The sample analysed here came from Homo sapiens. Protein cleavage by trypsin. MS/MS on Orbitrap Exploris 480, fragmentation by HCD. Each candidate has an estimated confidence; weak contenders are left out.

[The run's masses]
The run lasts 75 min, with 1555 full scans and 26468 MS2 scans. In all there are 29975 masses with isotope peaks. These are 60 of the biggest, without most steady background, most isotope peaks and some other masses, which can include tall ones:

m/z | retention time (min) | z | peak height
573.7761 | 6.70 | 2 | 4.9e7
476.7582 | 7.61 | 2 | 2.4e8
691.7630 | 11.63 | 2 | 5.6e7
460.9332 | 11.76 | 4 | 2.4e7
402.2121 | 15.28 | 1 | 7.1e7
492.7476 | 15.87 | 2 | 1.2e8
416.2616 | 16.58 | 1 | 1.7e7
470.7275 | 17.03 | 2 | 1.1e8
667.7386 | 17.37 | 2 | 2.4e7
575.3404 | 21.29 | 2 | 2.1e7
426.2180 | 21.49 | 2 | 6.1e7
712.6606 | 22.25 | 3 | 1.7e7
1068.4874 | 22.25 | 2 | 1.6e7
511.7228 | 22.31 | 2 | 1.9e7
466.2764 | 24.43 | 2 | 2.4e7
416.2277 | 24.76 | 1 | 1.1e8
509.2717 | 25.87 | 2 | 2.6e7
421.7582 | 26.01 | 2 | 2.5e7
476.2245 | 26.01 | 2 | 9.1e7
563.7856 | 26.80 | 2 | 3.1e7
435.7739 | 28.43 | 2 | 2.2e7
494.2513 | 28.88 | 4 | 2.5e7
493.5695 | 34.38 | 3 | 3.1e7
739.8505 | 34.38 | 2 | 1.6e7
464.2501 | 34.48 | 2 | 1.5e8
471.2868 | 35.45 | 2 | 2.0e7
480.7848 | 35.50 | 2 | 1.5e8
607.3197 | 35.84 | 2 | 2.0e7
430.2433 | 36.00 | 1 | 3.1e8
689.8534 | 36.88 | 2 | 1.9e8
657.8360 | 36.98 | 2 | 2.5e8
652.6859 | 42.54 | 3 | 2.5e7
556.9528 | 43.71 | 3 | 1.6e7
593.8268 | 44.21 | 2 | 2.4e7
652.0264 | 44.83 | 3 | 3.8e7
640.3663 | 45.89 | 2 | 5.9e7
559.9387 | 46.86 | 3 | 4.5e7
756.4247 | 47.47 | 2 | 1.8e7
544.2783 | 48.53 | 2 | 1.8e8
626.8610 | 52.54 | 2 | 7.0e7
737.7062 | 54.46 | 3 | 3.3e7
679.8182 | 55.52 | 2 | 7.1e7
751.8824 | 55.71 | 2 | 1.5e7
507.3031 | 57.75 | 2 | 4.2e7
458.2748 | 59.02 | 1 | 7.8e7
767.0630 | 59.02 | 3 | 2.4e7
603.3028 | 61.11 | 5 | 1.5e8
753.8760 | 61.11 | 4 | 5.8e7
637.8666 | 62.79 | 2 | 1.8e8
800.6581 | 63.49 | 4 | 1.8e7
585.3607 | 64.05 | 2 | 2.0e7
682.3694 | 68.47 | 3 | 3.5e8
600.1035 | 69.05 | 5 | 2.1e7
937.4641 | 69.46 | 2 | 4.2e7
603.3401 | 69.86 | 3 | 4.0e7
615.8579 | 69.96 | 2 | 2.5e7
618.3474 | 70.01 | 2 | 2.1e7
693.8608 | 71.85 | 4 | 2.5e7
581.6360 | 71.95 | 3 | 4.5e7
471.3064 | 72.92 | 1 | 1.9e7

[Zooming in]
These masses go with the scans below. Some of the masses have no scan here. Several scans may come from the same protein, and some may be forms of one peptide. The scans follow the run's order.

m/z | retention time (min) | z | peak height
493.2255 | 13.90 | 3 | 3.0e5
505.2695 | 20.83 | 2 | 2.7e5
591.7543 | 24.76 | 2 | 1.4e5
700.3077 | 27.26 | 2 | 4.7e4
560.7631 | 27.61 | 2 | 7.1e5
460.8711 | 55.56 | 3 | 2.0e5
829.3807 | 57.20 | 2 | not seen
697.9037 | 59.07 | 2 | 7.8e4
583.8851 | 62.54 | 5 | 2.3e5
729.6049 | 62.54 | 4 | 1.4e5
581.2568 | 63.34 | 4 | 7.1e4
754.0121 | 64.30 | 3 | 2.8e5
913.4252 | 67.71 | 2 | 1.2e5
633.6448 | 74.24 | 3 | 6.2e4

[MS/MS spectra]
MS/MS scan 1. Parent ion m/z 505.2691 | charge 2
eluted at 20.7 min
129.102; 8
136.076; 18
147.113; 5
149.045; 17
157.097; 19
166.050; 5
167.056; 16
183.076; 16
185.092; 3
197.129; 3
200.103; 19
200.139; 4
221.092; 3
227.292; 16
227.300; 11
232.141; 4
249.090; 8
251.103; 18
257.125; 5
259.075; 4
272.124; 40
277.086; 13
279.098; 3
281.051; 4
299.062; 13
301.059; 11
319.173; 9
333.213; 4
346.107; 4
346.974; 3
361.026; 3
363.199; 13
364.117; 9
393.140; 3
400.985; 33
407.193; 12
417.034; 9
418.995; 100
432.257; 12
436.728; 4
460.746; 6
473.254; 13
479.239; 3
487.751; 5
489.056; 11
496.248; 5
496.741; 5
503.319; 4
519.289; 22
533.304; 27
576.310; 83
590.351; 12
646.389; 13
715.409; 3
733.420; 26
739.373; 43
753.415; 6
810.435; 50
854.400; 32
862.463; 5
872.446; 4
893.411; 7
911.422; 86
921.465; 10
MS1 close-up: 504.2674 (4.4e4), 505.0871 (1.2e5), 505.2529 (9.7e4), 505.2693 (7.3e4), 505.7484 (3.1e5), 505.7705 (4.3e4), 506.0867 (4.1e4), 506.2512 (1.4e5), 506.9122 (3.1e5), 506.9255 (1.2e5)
Annotated peaks:
* 147.113 = y1 +K
* 333.213 = y3 +SV
* 503.319 = y5 +GL
* 590.351 = y6 +S
* 753.415 = y7 +Y
* 810.435 = y8 +G
* 200.103 = b2 +AQ
* 257.125 = b3 +G
* 129.102 = y1-H2O
* 921.465 = y9-NH3
* 460.746 = y9-H2O 2+
* 183.076 = b2-NH3
* 136.076 = immonium Y
Call: AQGYSGLSVK [99%]
Protein: Thrombospondin-1 (THBS1, P07996)
Probably mixed in: VGDYGSLSGR (2+, m/z 505.75): b2 157.097, y2 232.141, b3 272.124, y3 319.173, y4 432.257, y5 519.289, y6 576.310, y7 739.373, y8 854.400, y9 911.422

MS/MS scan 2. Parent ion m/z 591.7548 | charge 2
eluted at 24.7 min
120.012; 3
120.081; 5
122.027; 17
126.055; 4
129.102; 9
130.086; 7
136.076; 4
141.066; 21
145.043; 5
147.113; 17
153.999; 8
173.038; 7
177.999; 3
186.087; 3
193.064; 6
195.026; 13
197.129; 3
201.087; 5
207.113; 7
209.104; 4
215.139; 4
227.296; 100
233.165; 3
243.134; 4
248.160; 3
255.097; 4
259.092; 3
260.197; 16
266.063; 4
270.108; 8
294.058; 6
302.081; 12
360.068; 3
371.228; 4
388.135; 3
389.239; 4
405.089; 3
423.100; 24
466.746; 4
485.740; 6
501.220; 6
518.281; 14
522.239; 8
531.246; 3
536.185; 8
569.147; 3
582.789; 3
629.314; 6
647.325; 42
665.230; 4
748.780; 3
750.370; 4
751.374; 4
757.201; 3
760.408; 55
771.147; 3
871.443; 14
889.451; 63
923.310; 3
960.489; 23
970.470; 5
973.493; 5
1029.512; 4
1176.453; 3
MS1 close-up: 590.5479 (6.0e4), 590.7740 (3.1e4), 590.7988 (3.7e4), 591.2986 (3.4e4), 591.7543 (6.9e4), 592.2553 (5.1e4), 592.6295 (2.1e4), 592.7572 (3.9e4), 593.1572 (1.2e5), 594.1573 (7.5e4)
Annotated peaks:
* 147.113 = y1 +K
* 260.197 = y2 +L
* 389.239 = y3 +E
* 518.281 = y4 +E
* 647.325 = y5 +E
* 760.408 = y6 +L
* 889.451 = y7 +E
* 960.489 = y8 +A
* 294.058 = b2 +C[+119.0041]A
* 423.100 = b3 +E
* 536.185 = b4 +L
* 665.230 = b5 +E
* 923.310 = b7 +EE
* 129.102 = y1-H2O
* 130.086 = y1-NH3
* 371.228 = y3-H2O
* 629.314 = y5-H2O
* 871.443 = y7-H2O
* 405.089 = b3-H2O
* 195.026 = a1
* 266.063 = a2
* 201.087 = internal AE
* 215.139 = internal EL-CO
* 243.134 = internal EL
* 259.092 = internal EE
* 388.135 = internal EEE
* 501.220 = internal ELEE
Call: C[+119.0041]AELEEELK [90%]
Protein: Tropomyosin alpha-1 chain (TPM1, P09493)

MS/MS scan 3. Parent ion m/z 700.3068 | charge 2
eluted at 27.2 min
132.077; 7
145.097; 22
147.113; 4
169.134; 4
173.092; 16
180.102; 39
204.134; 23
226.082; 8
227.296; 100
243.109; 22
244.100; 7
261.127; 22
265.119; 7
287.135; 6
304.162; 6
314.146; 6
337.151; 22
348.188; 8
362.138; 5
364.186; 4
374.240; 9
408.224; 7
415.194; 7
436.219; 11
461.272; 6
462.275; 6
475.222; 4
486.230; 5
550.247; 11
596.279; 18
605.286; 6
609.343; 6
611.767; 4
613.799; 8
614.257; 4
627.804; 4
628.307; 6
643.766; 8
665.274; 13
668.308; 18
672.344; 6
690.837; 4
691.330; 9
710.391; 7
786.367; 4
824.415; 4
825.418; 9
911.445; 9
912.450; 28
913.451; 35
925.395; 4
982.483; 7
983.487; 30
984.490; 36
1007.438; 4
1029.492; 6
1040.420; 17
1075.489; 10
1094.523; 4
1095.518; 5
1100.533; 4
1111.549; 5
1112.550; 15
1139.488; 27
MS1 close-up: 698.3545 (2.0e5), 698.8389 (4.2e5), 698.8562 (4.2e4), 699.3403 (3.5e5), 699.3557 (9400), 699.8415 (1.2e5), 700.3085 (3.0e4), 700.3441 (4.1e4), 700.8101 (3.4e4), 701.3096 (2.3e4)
Annotated peaks:
* 147.113 = y1 +K
* 204.134 = y2 +G
* 348.188 = y4 +GS
* 550.247 = y6 +SD
* 665.274 = y7 +D
* 925.395 = y9 +M[+15.9949]L
* 1040.420 = y10 +D
* 1139.488 = y11 +V
* 643.766 = y12 2+ +M[+15.9949]
* 261.127 = b2 +IM[+15.9949]
* 475.222 = b4 +VD
* 1075.489 = y11-CH4SO
* 611.767 = y12-CH4SO 2+
* 786.367 = b7-CH4SO
* 668.308 = p-CH4SO 2+
Call: IM[+15.9949]VDM[+15.9949]LDSDGSGK [99%]
Protein: Calpain-2 catalytic subunit (CAPN2, P17655)
Probably mixed in: TANQASDTFSGIGK (2+, m/z 698.84): b2 173.092, b3 287.135, y4 374.240, b4 415.194, y5 461.272, b5 486.230, y8 824.415, y9 911.445, y10 982.483

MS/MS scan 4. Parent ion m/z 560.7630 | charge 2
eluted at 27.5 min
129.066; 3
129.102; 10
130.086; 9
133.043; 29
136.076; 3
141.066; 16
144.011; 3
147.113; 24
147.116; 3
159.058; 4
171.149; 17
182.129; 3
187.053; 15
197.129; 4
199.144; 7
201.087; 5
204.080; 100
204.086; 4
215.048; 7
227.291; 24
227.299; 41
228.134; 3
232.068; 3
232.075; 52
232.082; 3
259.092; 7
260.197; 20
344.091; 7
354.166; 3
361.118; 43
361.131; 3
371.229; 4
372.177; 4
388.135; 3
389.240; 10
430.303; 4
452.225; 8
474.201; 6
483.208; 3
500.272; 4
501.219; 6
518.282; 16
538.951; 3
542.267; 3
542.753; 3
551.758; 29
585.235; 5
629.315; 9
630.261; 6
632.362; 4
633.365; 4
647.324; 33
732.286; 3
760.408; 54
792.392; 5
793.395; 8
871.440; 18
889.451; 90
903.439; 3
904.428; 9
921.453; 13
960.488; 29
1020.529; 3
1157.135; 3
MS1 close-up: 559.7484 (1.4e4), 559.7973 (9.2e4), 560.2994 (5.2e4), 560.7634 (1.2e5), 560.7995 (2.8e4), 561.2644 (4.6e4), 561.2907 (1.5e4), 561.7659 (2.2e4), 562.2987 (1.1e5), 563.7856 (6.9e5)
Relative to scan 2, the neutral mass is about 61.98 Da lighter. Recurring here: that scan's y1, y2, y3, y4, y5, y6, y7 and y8. Moved by the same mass: that scan's b2 to 232.075, b3 to 361.118, b4 to 474.201.
Annotated peaks:
* 147.113 = y1 +K
* 260.197 = y2 +L
* 389.240 = y3 +E
* 518.282 = y4 +E
* 647.324 = y5 +E
* 760.408 = y6 +L
* 889.451 = y7 +E
* 960.488 = y8 +A
* 232.075 = b2 +C[+57.0215]A
* 361.118 = b3 +E
* 474.201 = b4 +L
* 732.286 = b6 +EE
* 129.102 = y1-H2O
* 130.086 = y1-NH3
* 371.229 = y3-H2O
* 500.272 = y4-H2O
* 629.315 = y5-H2O
* 871.440 = y7-H2O
* 585.235 = b5-H2O
* 133.043 = a1
* 204.080 = a2
* 551.758 = p-H2O 2+
* 201.087 = internal AE
* 259.092 = internal EE
* 354.166 = internal ELE-H2O
* 372.177 = internal ELE
* 388.135 = internal EEE
* 501.219 = internal ELEE
Call: C[+57.0215]AELEEELK [99%]
Protein: Tropomyosin alpha-1 chain (TPM1, P09493)

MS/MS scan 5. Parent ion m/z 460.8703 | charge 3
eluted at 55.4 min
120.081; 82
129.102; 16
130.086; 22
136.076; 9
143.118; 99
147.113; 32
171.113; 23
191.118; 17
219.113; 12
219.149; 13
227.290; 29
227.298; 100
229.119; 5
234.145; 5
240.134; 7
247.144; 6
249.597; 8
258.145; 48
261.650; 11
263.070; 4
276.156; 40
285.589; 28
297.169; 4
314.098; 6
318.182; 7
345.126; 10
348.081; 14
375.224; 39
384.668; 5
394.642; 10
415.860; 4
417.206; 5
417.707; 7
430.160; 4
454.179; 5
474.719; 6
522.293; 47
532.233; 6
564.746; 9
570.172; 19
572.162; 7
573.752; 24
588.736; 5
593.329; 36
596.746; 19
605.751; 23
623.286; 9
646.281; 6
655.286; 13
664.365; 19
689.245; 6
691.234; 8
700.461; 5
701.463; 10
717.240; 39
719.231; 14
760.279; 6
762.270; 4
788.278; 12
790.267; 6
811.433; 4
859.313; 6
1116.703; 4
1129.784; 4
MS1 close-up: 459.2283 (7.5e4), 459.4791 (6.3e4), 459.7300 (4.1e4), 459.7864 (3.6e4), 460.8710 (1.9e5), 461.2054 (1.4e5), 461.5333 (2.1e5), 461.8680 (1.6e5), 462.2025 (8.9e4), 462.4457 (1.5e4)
Annotated peaks:
* 147.113 = y1 +K
* 276.156 = y2 +E
* 375.224 = y3 +V
* 522.293 = y4 +F
* 261.650 = y4 2+
* 593.329 = y5 +A
* 297.169 = y5 2+
* 664.365 = y6 +A
* 811.433 = y7 +F
* 605.751 = y10 2+ +MD[+37.9559]D
* 655.286 = y11 2+ +V
* 171.113 = b2 +AV
* 717.240 = b6
* 788.278 = b7 +A
* 859.313 = b8 +A
* 129.102 = y1-H2O
* 130.086 = y1-NH3
* 258.145 = y2-H2O
* 596.746 = y10-H2O 2+
* 646.281 = y11-H2O 2+
* 143.118 = a2
* 760.279 = a7
* 191.118 = internal FA-CO
* 219.113 = internal FA
* 219.149 = internal FV-CO
* 229.119 = internal VE
* 247.144 = internal FV
* 318.182 = internal AFV
* 120.081 = immonium F
Call: AVMDDFAAFVEK, carrying a potassium ion in place of a proton (+37.956 Da) at an undetermined site [90%]
Protein: Albumin (ALB, P02768)

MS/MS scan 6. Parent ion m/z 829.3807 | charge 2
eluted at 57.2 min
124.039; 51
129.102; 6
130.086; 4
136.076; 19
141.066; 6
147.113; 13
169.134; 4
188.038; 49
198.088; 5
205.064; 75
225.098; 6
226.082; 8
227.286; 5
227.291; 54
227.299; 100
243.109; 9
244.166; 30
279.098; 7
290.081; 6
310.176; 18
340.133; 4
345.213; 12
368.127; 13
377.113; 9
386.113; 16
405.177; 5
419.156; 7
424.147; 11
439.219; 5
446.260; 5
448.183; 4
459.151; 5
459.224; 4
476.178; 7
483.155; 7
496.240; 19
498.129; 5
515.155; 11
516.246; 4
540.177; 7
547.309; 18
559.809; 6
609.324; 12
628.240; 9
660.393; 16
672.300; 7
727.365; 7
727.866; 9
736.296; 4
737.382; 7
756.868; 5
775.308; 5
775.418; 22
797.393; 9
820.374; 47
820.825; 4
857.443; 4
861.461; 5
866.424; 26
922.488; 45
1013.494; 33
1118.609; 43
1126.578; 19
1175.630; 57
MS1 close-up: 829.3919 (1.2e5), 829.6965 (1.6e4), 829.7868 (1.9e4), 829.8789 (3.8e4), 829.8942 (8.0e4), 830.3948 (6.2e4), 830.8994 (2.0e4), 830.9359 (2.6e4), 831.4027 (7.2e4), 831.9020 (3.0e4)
Annotated peaks:
* 147.113 = y1 +K
* 310.176 = y2 +Y
* 439.219 = y3 +E
* 496.240 = y4 +G
* 609.324 = y5 +L
* 737.382 = y6 +Q
* 866.424 = y7 +E
* 1013.494 = y8 +F
* 1126.578 = y9 +L
* 243.109 = b2 +QN
* 129.102 = y1-H2O
* 130.086 = y1-NH3
* 225.098 = b2-H2O
* 226.082 = b2-NH3
* 386.113 = b3-NH3
* 515.155 = b4-NH3
* 628.240 = b5-NH3
* 775.308 = b6-NH3
* 820.374 = p-H2O 2+
* 405.177 = internal FEQ
* 136.076 = immonium Y
Call: QNC[+57.0215]ELFEQLGEYK [99%]
Protein: Albumin (ALB, P02768)

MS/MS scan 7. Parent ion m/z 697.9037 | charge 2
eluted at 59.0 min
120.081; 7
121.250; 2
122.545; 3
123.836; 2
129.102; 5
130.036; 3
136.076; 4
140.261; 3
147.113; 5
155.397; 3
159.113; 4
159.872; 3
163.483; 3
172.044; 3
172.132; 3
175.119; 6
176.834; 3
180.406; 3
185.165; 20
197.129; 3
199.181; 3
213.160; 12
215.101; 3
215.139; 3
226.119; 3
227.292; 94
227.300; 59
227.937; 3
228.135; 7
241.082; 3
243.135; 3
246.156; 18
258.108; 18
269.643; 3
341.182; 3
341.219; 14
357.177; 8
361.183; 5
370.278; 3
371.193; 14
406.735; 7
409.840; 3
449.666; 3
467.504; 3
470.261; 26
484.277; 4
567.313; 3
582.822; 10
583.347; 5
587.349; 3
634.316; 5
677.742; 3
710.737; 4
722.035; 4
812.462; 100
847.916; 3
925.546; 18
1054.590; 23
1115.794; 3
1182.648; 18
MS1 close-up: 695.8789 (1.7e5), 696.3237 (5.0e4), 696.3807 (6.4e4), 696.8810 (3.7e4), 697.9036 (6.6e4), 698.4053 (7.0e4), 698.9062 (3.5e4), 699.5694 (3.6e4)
Annotated peaks:
* 175.119 = y1 +R
* 246.156 = y2 +A
* 361.183 = y3 +D
* 587.349 = y5 +LL
* 812.462 = y7 +PQ
* 406.735 = y7 2+
* 925.546 = y8 +L
* 1054.590 = y9 +E
* 1182.648 = y10 +Q
* 213.160 = b2 +IV
* 341.219 = b3 +Q
* 470.261 = b4 +E
* 583.347 = b5 +L
* 582.822 = y10-H2O 2+
* 185.165 = a2
* 215.139 = internal EL-CO
* 226.119 = internal PQ
* 228.135 = internal VQ
* 243.135 = internal EL
* 258.108 = internal QE
* 357.177 = internal VQE
* 371.193 = internal QEL
* 567.313 = internal PQLLD
Call: IVQELPQLLDAR [99%]
Protein: Neutral cholesterol ester hydrolase 1 (NCEH1, Q6PIU2)

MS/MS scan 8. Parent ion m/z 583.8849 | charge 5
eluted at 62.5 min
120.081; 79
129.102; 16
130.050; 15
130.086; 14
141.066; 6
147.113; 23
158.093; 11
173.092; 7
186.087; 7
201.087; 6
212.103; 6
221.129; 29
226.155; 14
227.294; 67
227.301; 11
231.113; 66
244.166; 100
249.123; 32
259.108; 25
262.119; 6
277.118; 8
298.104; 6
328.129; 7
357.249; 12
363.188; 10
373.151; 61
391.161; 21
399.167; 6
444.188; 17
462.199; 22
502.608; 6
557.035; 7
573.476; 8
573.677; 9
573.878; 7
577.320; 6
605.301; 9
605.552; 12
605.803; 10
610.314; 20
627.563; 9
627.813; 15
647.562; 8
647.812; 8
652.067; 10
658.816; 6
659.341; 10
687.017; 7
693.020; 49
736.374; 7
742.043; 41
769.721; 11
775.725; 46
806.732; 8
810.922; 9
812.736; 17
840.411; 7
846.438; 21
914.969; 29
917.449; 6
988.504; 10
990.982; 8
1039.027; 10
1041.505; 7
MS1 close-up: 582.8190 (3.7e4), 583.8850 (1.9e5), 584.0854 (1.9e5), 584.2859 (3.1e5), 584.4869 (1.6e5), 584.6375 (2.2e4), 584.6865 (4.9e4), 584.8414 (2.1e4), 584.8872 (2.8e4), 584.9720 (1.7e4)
Annotated peaks:
* 147.113 = y1 +K
* 502.608 = y12 3+
* 810.922 = y13 2+ +D
* 846.438 = y14 2+ +A
* 914.969 = y15 2+ +H
* 610.314 = y15 3+
* 988.504 = y16 2+ +F
* 659.341 = y16 3+
* 1039.027 = y17 2+ +T
* 693.020 = y17 3+
* 742.043 = y18 3+ +F
* 775.725 = y19 3+ +T
* 277.118 = b2 +EF
* 391.161 = b3 +N
* 462.199 = b4 +A
* 129.102 = y1-H2O
* 130.086 = y1-NH3
* 259.108 = b2-H2O
* 373.151 = b3-H2O
* 444.188 = b4-H2O
* 249.123 = a2
* 158.093 = internal NA-CO
* 173.092 = internal AE-CO
* 186.087 = internal NA
* 201.087 = internal AE
* 262.119 = internal FN
* 120.081 = immonium F
Call: EFNAETFTFHADIC[+57.0215]TLSEKERQ[+0.9840]IK [85%]
Protein: Albumin (ALB, P02768)

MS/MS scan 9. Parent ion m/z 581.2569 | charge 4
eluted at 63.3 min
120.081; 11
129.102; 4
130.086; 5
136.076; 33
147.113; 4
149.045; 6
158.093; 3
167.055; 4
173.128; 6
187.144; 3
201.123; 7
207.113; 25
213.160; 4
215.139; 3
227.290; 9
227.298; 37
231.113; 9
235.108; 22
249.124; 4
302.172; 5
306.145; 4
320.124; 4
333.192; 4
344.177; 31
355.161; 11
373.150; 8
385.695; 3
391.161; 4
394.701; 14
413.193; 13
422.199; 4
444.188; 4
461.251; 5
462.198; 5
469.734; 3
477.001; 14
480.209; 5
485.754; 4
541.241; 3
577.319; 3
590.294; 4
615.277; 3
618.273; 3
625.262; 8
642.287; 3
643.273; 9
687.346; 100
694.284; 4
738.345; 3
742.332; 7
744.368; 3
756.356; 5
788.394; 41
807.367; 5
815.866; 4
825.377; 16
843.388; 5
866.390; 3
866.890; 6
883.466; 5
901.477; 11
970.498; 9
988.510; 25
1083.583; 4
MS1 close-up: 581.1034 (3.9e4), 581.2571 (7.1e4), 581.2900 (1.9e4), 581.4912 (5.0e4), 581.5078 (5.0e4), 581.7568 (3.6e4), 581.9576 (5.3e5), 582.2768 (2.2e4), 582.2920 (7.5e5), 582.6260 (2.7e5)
Annotated peaks:
* 147.113 = y1 +K
* 577.319 = y5
* 618.273 = y10 2+
* 742.332 = y12 2+ +TF
* 815.866 = y13 2+ +F
* 866.390 = y14 2+ +T
* 391.161 = b3 +EFN
* 462.198 = b4 +A
* 129.102 = y1-H2O
* 130.086 = y1-NH3
* 373.150 = b3-H2O
* 444.188 = b4-H2O
* 249.124 = a2
* 120.081 = immonium F
* 866.890 = y14 2+ iso1
Call: EFNAETFTFHADIC[+119.0041]TLSEK [35%]
Protein: Albumin (ALB, P02768), if the peptide is right

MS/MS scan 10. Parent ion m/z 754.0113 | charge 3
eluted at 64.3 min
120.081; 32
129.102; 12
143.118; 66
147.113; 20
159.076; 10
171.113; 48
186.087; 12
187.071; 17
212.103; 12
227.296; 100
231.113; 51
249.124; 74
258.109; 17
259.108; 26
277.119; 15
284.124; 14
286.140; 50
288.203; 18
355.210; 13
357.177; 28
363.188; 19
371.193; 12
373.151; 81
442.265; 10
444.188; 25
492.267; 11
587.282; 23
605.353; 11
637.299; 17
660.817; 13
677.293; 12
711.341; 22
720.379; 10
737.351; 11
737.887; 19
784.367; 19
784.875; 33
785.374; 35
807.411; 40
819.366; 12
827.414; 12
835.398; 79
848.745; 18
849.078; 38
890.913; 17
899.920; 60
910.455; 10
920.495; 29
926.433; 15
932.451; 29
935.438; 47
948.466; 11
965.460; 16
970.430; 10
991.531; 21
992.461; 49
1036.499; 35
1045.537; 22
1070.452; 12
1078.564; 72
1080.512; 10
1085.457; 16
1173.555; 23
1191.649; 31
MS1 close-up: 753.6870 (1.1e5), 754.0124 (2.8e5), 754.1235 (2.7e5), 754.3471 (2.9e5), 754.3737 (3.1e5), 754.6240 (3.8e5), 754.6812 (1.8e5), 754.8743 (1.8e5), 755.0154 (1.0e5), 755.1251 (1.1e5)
Compared with scan 8, this peptide measures about 655.38 Da lighter. Shared peaks include scan 8's b2 and y1. Shifted by that mass, divided by the ion's charge: that scan's y15 2+ to 587.282 (y10 2+ here), y16 2+ to 660.817 (y11 2+ here), y17 2+ to 711.341 (y12 2+ here).
Annotated peaks:
* 147.113 = y1 +K
* 363.188 = y3 +SE
* 737.351 = y6 +C[+57.0215]TL
* 965.460 = y8 +DI
* 1036.499 = y9 +A
* 1173.555 = y10 +H
* 587.282 = y10 2+
* 660.817 = y11 2+ +F
* 711.341 = y12 2+ +T
* 784.875 = y13 2+ +F
* 835.398 = y14 2+ +T
* 899.920 = y15 2+ +E
* 935.438 = y16 2+ +A
* 992.461 = y17 2+ +N
* 277.119 = b2 +EF
* 129.102 = y1-H2O
* 890.913 = y15-H2O 2+
* 926.433 = y16-H2O 2+
* 259.108 = b2-H2O
* 373.151 = b3-H2O
* 444.188 = b4-H2O
* 1070.452 = b9-NH3
* 249.124 = a2
* 159.076 = internal AD-CO
* 186.087 = internal NA
* 187.071 = internal AD
* 120.081 = immonium F
* 785.374 = y13 2+ iso1
Call: EFNAETFTFHADIC[+57.0215]TLSEK [99%]
Protein: Albumin (ALB, P02768)
Probably mixed in: VADALTNAVAHVDDM[+15.9949]PNALSALSDLHAHK (4+, m/z 753.88): b2 171.113, b3 286.140, y3 355.210, b4 357.177, y4 492.267, y5 605.353, y6 720.379, y7 807.411, y8 920.495, y9 991.531, y10 1078.564, y11 1191.649

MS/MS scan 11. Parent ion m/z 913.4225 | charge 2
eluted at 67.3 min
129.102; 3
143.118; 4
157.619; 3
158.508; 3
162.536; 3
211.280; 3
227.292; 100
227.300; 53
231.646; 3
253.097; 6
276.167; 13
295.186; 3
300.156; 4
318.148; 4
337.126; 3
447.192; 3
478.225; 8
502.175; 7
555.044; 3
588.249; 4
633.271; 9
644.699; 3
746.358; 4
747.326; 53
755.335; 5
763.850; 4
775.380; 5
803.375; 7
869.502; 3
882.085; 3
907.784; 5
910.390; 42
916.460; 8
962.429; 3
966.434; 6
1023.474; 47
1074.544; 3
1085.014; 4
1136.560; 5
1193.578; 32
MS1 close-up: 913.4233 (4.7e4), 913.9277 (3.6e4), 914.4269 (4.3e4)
Annotated peaks:
* 276.167 = y2 +TR
* 478.225 = y4 +SD
* 747.326 = y7 +PGD
* 910.390 = y8 +Y
* 1023.474 = y9 +I
* 1136.560 = y10 +I
* 1193.578 = y11 +G
* 763.850 = y13 2+ +WM[+15.9949]
* 300.156 = b3 +GLE
* 633.271 = b5 +WM[+15.9949]
* 803.375 = b7 +GI
* 916.460 = b8 +I
* 755.335 = y13-NH3 2+
* 143.118 = a2
* 775.380 = a7
* 318.148 = internal M[+15.9949]GI
Call: GLEWM[+15.9949]GIIYPGDSDTR [99%]
Protein: Immunoglobulin heavy variable 5-51 (IGHV5-51, A0A0C4DH38)

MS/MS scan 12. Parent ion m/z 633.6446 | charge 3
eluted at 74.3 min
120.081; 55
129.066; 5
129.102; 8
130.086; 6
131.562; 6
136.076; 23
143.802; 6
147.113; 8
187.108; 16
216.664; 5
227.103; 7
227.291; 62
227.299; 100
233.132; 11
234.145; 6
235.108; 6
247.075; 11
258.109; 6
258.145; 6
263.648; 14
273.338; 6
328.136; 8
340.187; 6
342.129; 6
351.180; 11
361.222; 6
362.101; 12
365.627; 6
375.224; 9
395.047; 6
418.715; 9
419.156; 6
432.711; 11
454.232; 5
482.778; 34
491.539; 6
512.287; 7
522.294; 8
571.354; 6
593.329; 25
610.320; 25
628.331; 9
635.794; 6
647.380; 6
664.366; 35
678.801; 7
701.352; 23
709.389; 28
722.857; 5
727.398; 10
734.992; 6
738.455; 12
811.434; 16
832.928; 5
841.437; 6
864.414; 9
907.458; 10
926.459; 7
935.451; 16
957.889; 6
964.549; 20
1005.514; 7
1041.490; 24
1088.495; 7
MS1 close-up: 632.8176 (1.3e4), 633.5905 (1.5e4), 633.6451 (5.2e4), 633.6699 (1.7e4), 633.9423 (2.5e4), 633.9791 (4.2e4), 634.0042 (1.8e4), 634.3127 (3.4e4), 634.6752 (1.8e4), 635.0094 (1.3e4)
Compared with scan 5, the neutral mass is about 518.32 Da heavier. Shared peaks include that scan's y1, y3, y4, y5, y6 and y7.
Annotated peaks:
* 147.113 = y1 +K
* 375.224 = y3 +VE
* 522.294 = y4 +F
* 593.329 = y5 +A
* 664.366 = y6 +A
* 811.434 = y7 +F
* 926.459 = y8 +D
* 1041.490 = y9 +D
* 258.109 = b2 +EQ
* 628.331 = b5 +LK[+58.0055]A
* 727.398 = b6 +V
* 1088.495 = b9 +MDD
* 129.102 = y1-H2O
* 130.086 = y1-NH3
* 258.145 = y2-H2O
* 610.320 = b5-H2O
* 709.389 = b6-H2O
* 362.101 = internal MDD
* 120.081 = immonium F
Call: EQLK[+58.0055]AVMDDFAAFVEK [70%]
Protein: Albumin (ALB, P02768), if the peptide is right

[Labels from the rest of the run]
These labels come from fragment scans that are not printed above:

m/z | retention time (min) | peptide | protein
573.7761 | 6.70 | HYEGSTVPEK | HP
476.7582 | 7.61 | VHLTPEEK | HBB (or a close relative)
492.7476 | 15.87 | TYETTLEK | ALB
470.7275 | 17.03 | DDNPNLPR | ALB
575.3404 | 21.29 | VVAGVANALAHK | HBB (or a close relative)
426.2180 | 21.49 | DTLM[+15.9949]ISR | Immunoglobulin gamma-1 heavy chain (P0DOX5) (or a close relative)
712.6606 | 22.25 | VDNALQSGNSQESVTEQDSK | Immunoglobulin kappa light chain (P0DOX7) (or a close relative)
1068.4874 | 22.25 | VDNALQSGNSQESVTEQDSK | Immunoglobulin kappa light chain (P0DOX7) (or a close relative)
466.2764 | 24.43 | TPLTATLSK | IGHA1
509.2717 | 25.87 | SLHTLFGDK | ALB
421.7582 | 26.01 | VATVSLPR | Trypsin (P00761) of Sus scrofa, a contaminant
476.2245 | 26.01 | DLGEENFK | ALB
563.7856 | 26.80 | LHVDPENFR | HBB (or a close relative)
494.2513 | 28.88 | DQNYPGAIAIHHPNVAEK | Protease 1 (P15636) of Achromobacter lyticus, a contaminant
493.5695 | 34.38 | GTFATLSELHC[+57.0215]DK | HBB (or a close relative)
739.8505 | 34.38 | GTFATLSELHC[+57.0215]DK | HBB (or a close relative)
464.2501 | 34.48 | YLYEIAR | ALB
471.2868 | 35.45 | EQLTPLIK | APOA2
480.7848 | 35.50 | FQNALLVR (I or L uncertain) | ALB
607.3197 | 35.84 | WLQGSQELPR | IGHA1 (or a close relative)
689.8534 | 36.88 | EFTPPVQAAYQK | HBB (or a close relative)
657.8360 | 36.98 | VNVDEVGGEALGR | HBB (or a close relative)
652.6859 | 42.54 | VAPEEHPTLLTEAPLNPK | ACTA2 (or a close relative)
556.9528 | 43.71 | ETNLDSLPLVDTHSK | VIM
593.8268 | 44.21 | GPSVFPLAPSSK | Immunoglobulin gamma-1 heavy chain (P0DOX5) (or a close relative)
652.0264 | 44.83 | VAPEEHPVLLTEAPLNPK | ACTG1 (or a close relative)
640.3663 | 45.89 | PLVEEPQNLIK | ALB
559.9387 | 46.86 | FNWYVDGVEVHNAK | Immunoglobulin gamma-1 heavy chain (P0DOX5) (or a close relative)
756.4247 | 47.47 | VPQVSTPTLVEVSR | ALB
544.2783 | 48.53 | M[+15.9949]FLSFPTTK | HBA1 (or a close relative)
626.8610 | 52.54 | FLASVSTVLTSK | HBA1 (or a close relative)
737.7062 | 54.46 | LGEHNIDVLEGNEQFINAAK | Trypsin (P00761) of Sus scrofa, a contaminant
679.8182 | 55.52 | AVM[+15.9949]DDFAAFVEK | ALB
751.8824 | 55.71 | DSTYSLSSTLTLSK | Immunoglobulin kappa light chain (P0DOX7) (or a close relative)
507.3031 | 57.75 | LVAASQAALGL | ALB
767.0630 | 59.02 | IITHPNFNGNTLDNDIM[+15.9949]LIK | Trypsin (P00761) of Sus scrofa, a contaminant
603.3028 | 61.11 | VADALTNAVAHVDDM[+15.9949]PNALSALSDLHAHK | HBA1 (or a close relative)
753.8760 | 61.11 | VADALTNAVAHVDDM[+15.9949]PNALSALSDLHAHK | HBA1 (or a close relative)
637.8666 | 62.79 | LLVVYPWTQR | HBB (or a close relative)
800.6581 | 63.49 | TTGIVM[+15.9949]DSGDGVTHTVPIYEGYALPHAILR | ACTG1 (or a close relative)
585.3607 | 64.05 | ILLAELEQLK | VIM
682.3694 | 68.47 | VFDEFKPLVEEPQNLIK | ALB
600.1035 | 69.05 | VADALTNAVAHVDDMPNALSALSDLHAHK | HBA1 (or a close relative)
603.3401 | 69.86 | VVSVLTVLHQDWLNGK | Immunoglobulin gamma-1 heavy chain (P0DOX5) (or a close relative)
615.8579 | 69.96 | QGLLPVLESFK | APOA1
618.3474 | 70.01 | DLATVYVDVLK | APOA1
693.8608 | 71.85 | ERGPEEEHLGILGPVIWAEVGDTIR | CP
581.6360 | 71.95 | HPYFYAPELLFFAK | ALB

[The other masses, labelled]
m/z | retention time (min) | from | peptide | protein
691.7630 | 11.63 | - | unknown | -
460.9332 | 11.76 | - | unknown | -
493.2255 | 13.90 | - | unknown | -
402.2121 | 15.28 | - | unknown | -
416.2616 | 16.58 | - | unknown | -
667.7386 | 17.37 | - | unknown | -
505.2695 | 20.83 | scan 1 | AQGYSGLSVK | THBS1
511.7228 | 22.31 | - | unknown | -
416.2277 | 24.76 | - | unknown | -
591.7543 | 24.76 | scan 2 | C[+119.0041]AELEEELK | TPM1
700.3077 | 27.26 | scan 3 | IM[+15.9949]VDM[+15.9949]LDSDGSGK | CAPN2
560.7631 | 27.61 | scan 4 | C[+57.0215]AELEEELK | TPM1
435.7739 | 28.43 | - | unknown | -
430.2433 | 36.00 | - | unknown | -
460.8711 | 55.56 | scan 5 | AVMDDFAAFVEK with a potassium ion in place of a proton (+37.956 Da) (unlocalised) | ALB
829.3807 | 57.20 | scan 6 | QNC[+57.0215]ELFEQLGEYK | ALB
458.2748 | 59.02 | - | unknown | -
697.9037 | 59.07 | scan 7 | IVQELPQLLDAR | NCEH1
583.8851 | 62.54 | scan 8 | EFNAETFTFHADIC[+57.0215]TLSEKERQ[+0.9840]IK | ALB
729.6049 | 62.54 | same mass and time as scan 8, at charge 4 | EFNAETFTFHADIC[+57.0215]TLSEKERQ[+0.9840]IK | ALB
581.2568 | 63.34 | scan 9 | EFNAETFTFHADIC[+119.0041]TLSEK (only a guess) | ALB, if the peptide is right
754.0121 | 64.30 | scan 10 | EFNAETFTFHADIC[+57.0215]TLSEK | ALB
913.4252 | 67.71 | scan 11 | GLEWM[+15.9949]GIIYPGDSDTR | IGHV5-51
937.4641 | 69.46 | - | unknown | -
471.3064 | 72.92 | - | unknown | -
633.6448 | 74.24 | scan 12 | EQLK[+58.0055]AVMDDFAAFVEK (uncertain) | ALB, if the peptide is right

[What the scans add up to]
- Scans 5, 6, 8 and 10: 4 peptides of Albumin (ALB, P02768). These scans cover residues 414-426, 525-548 and 570-581 of its 609 residues. Scans 9 and 12 may belong here too.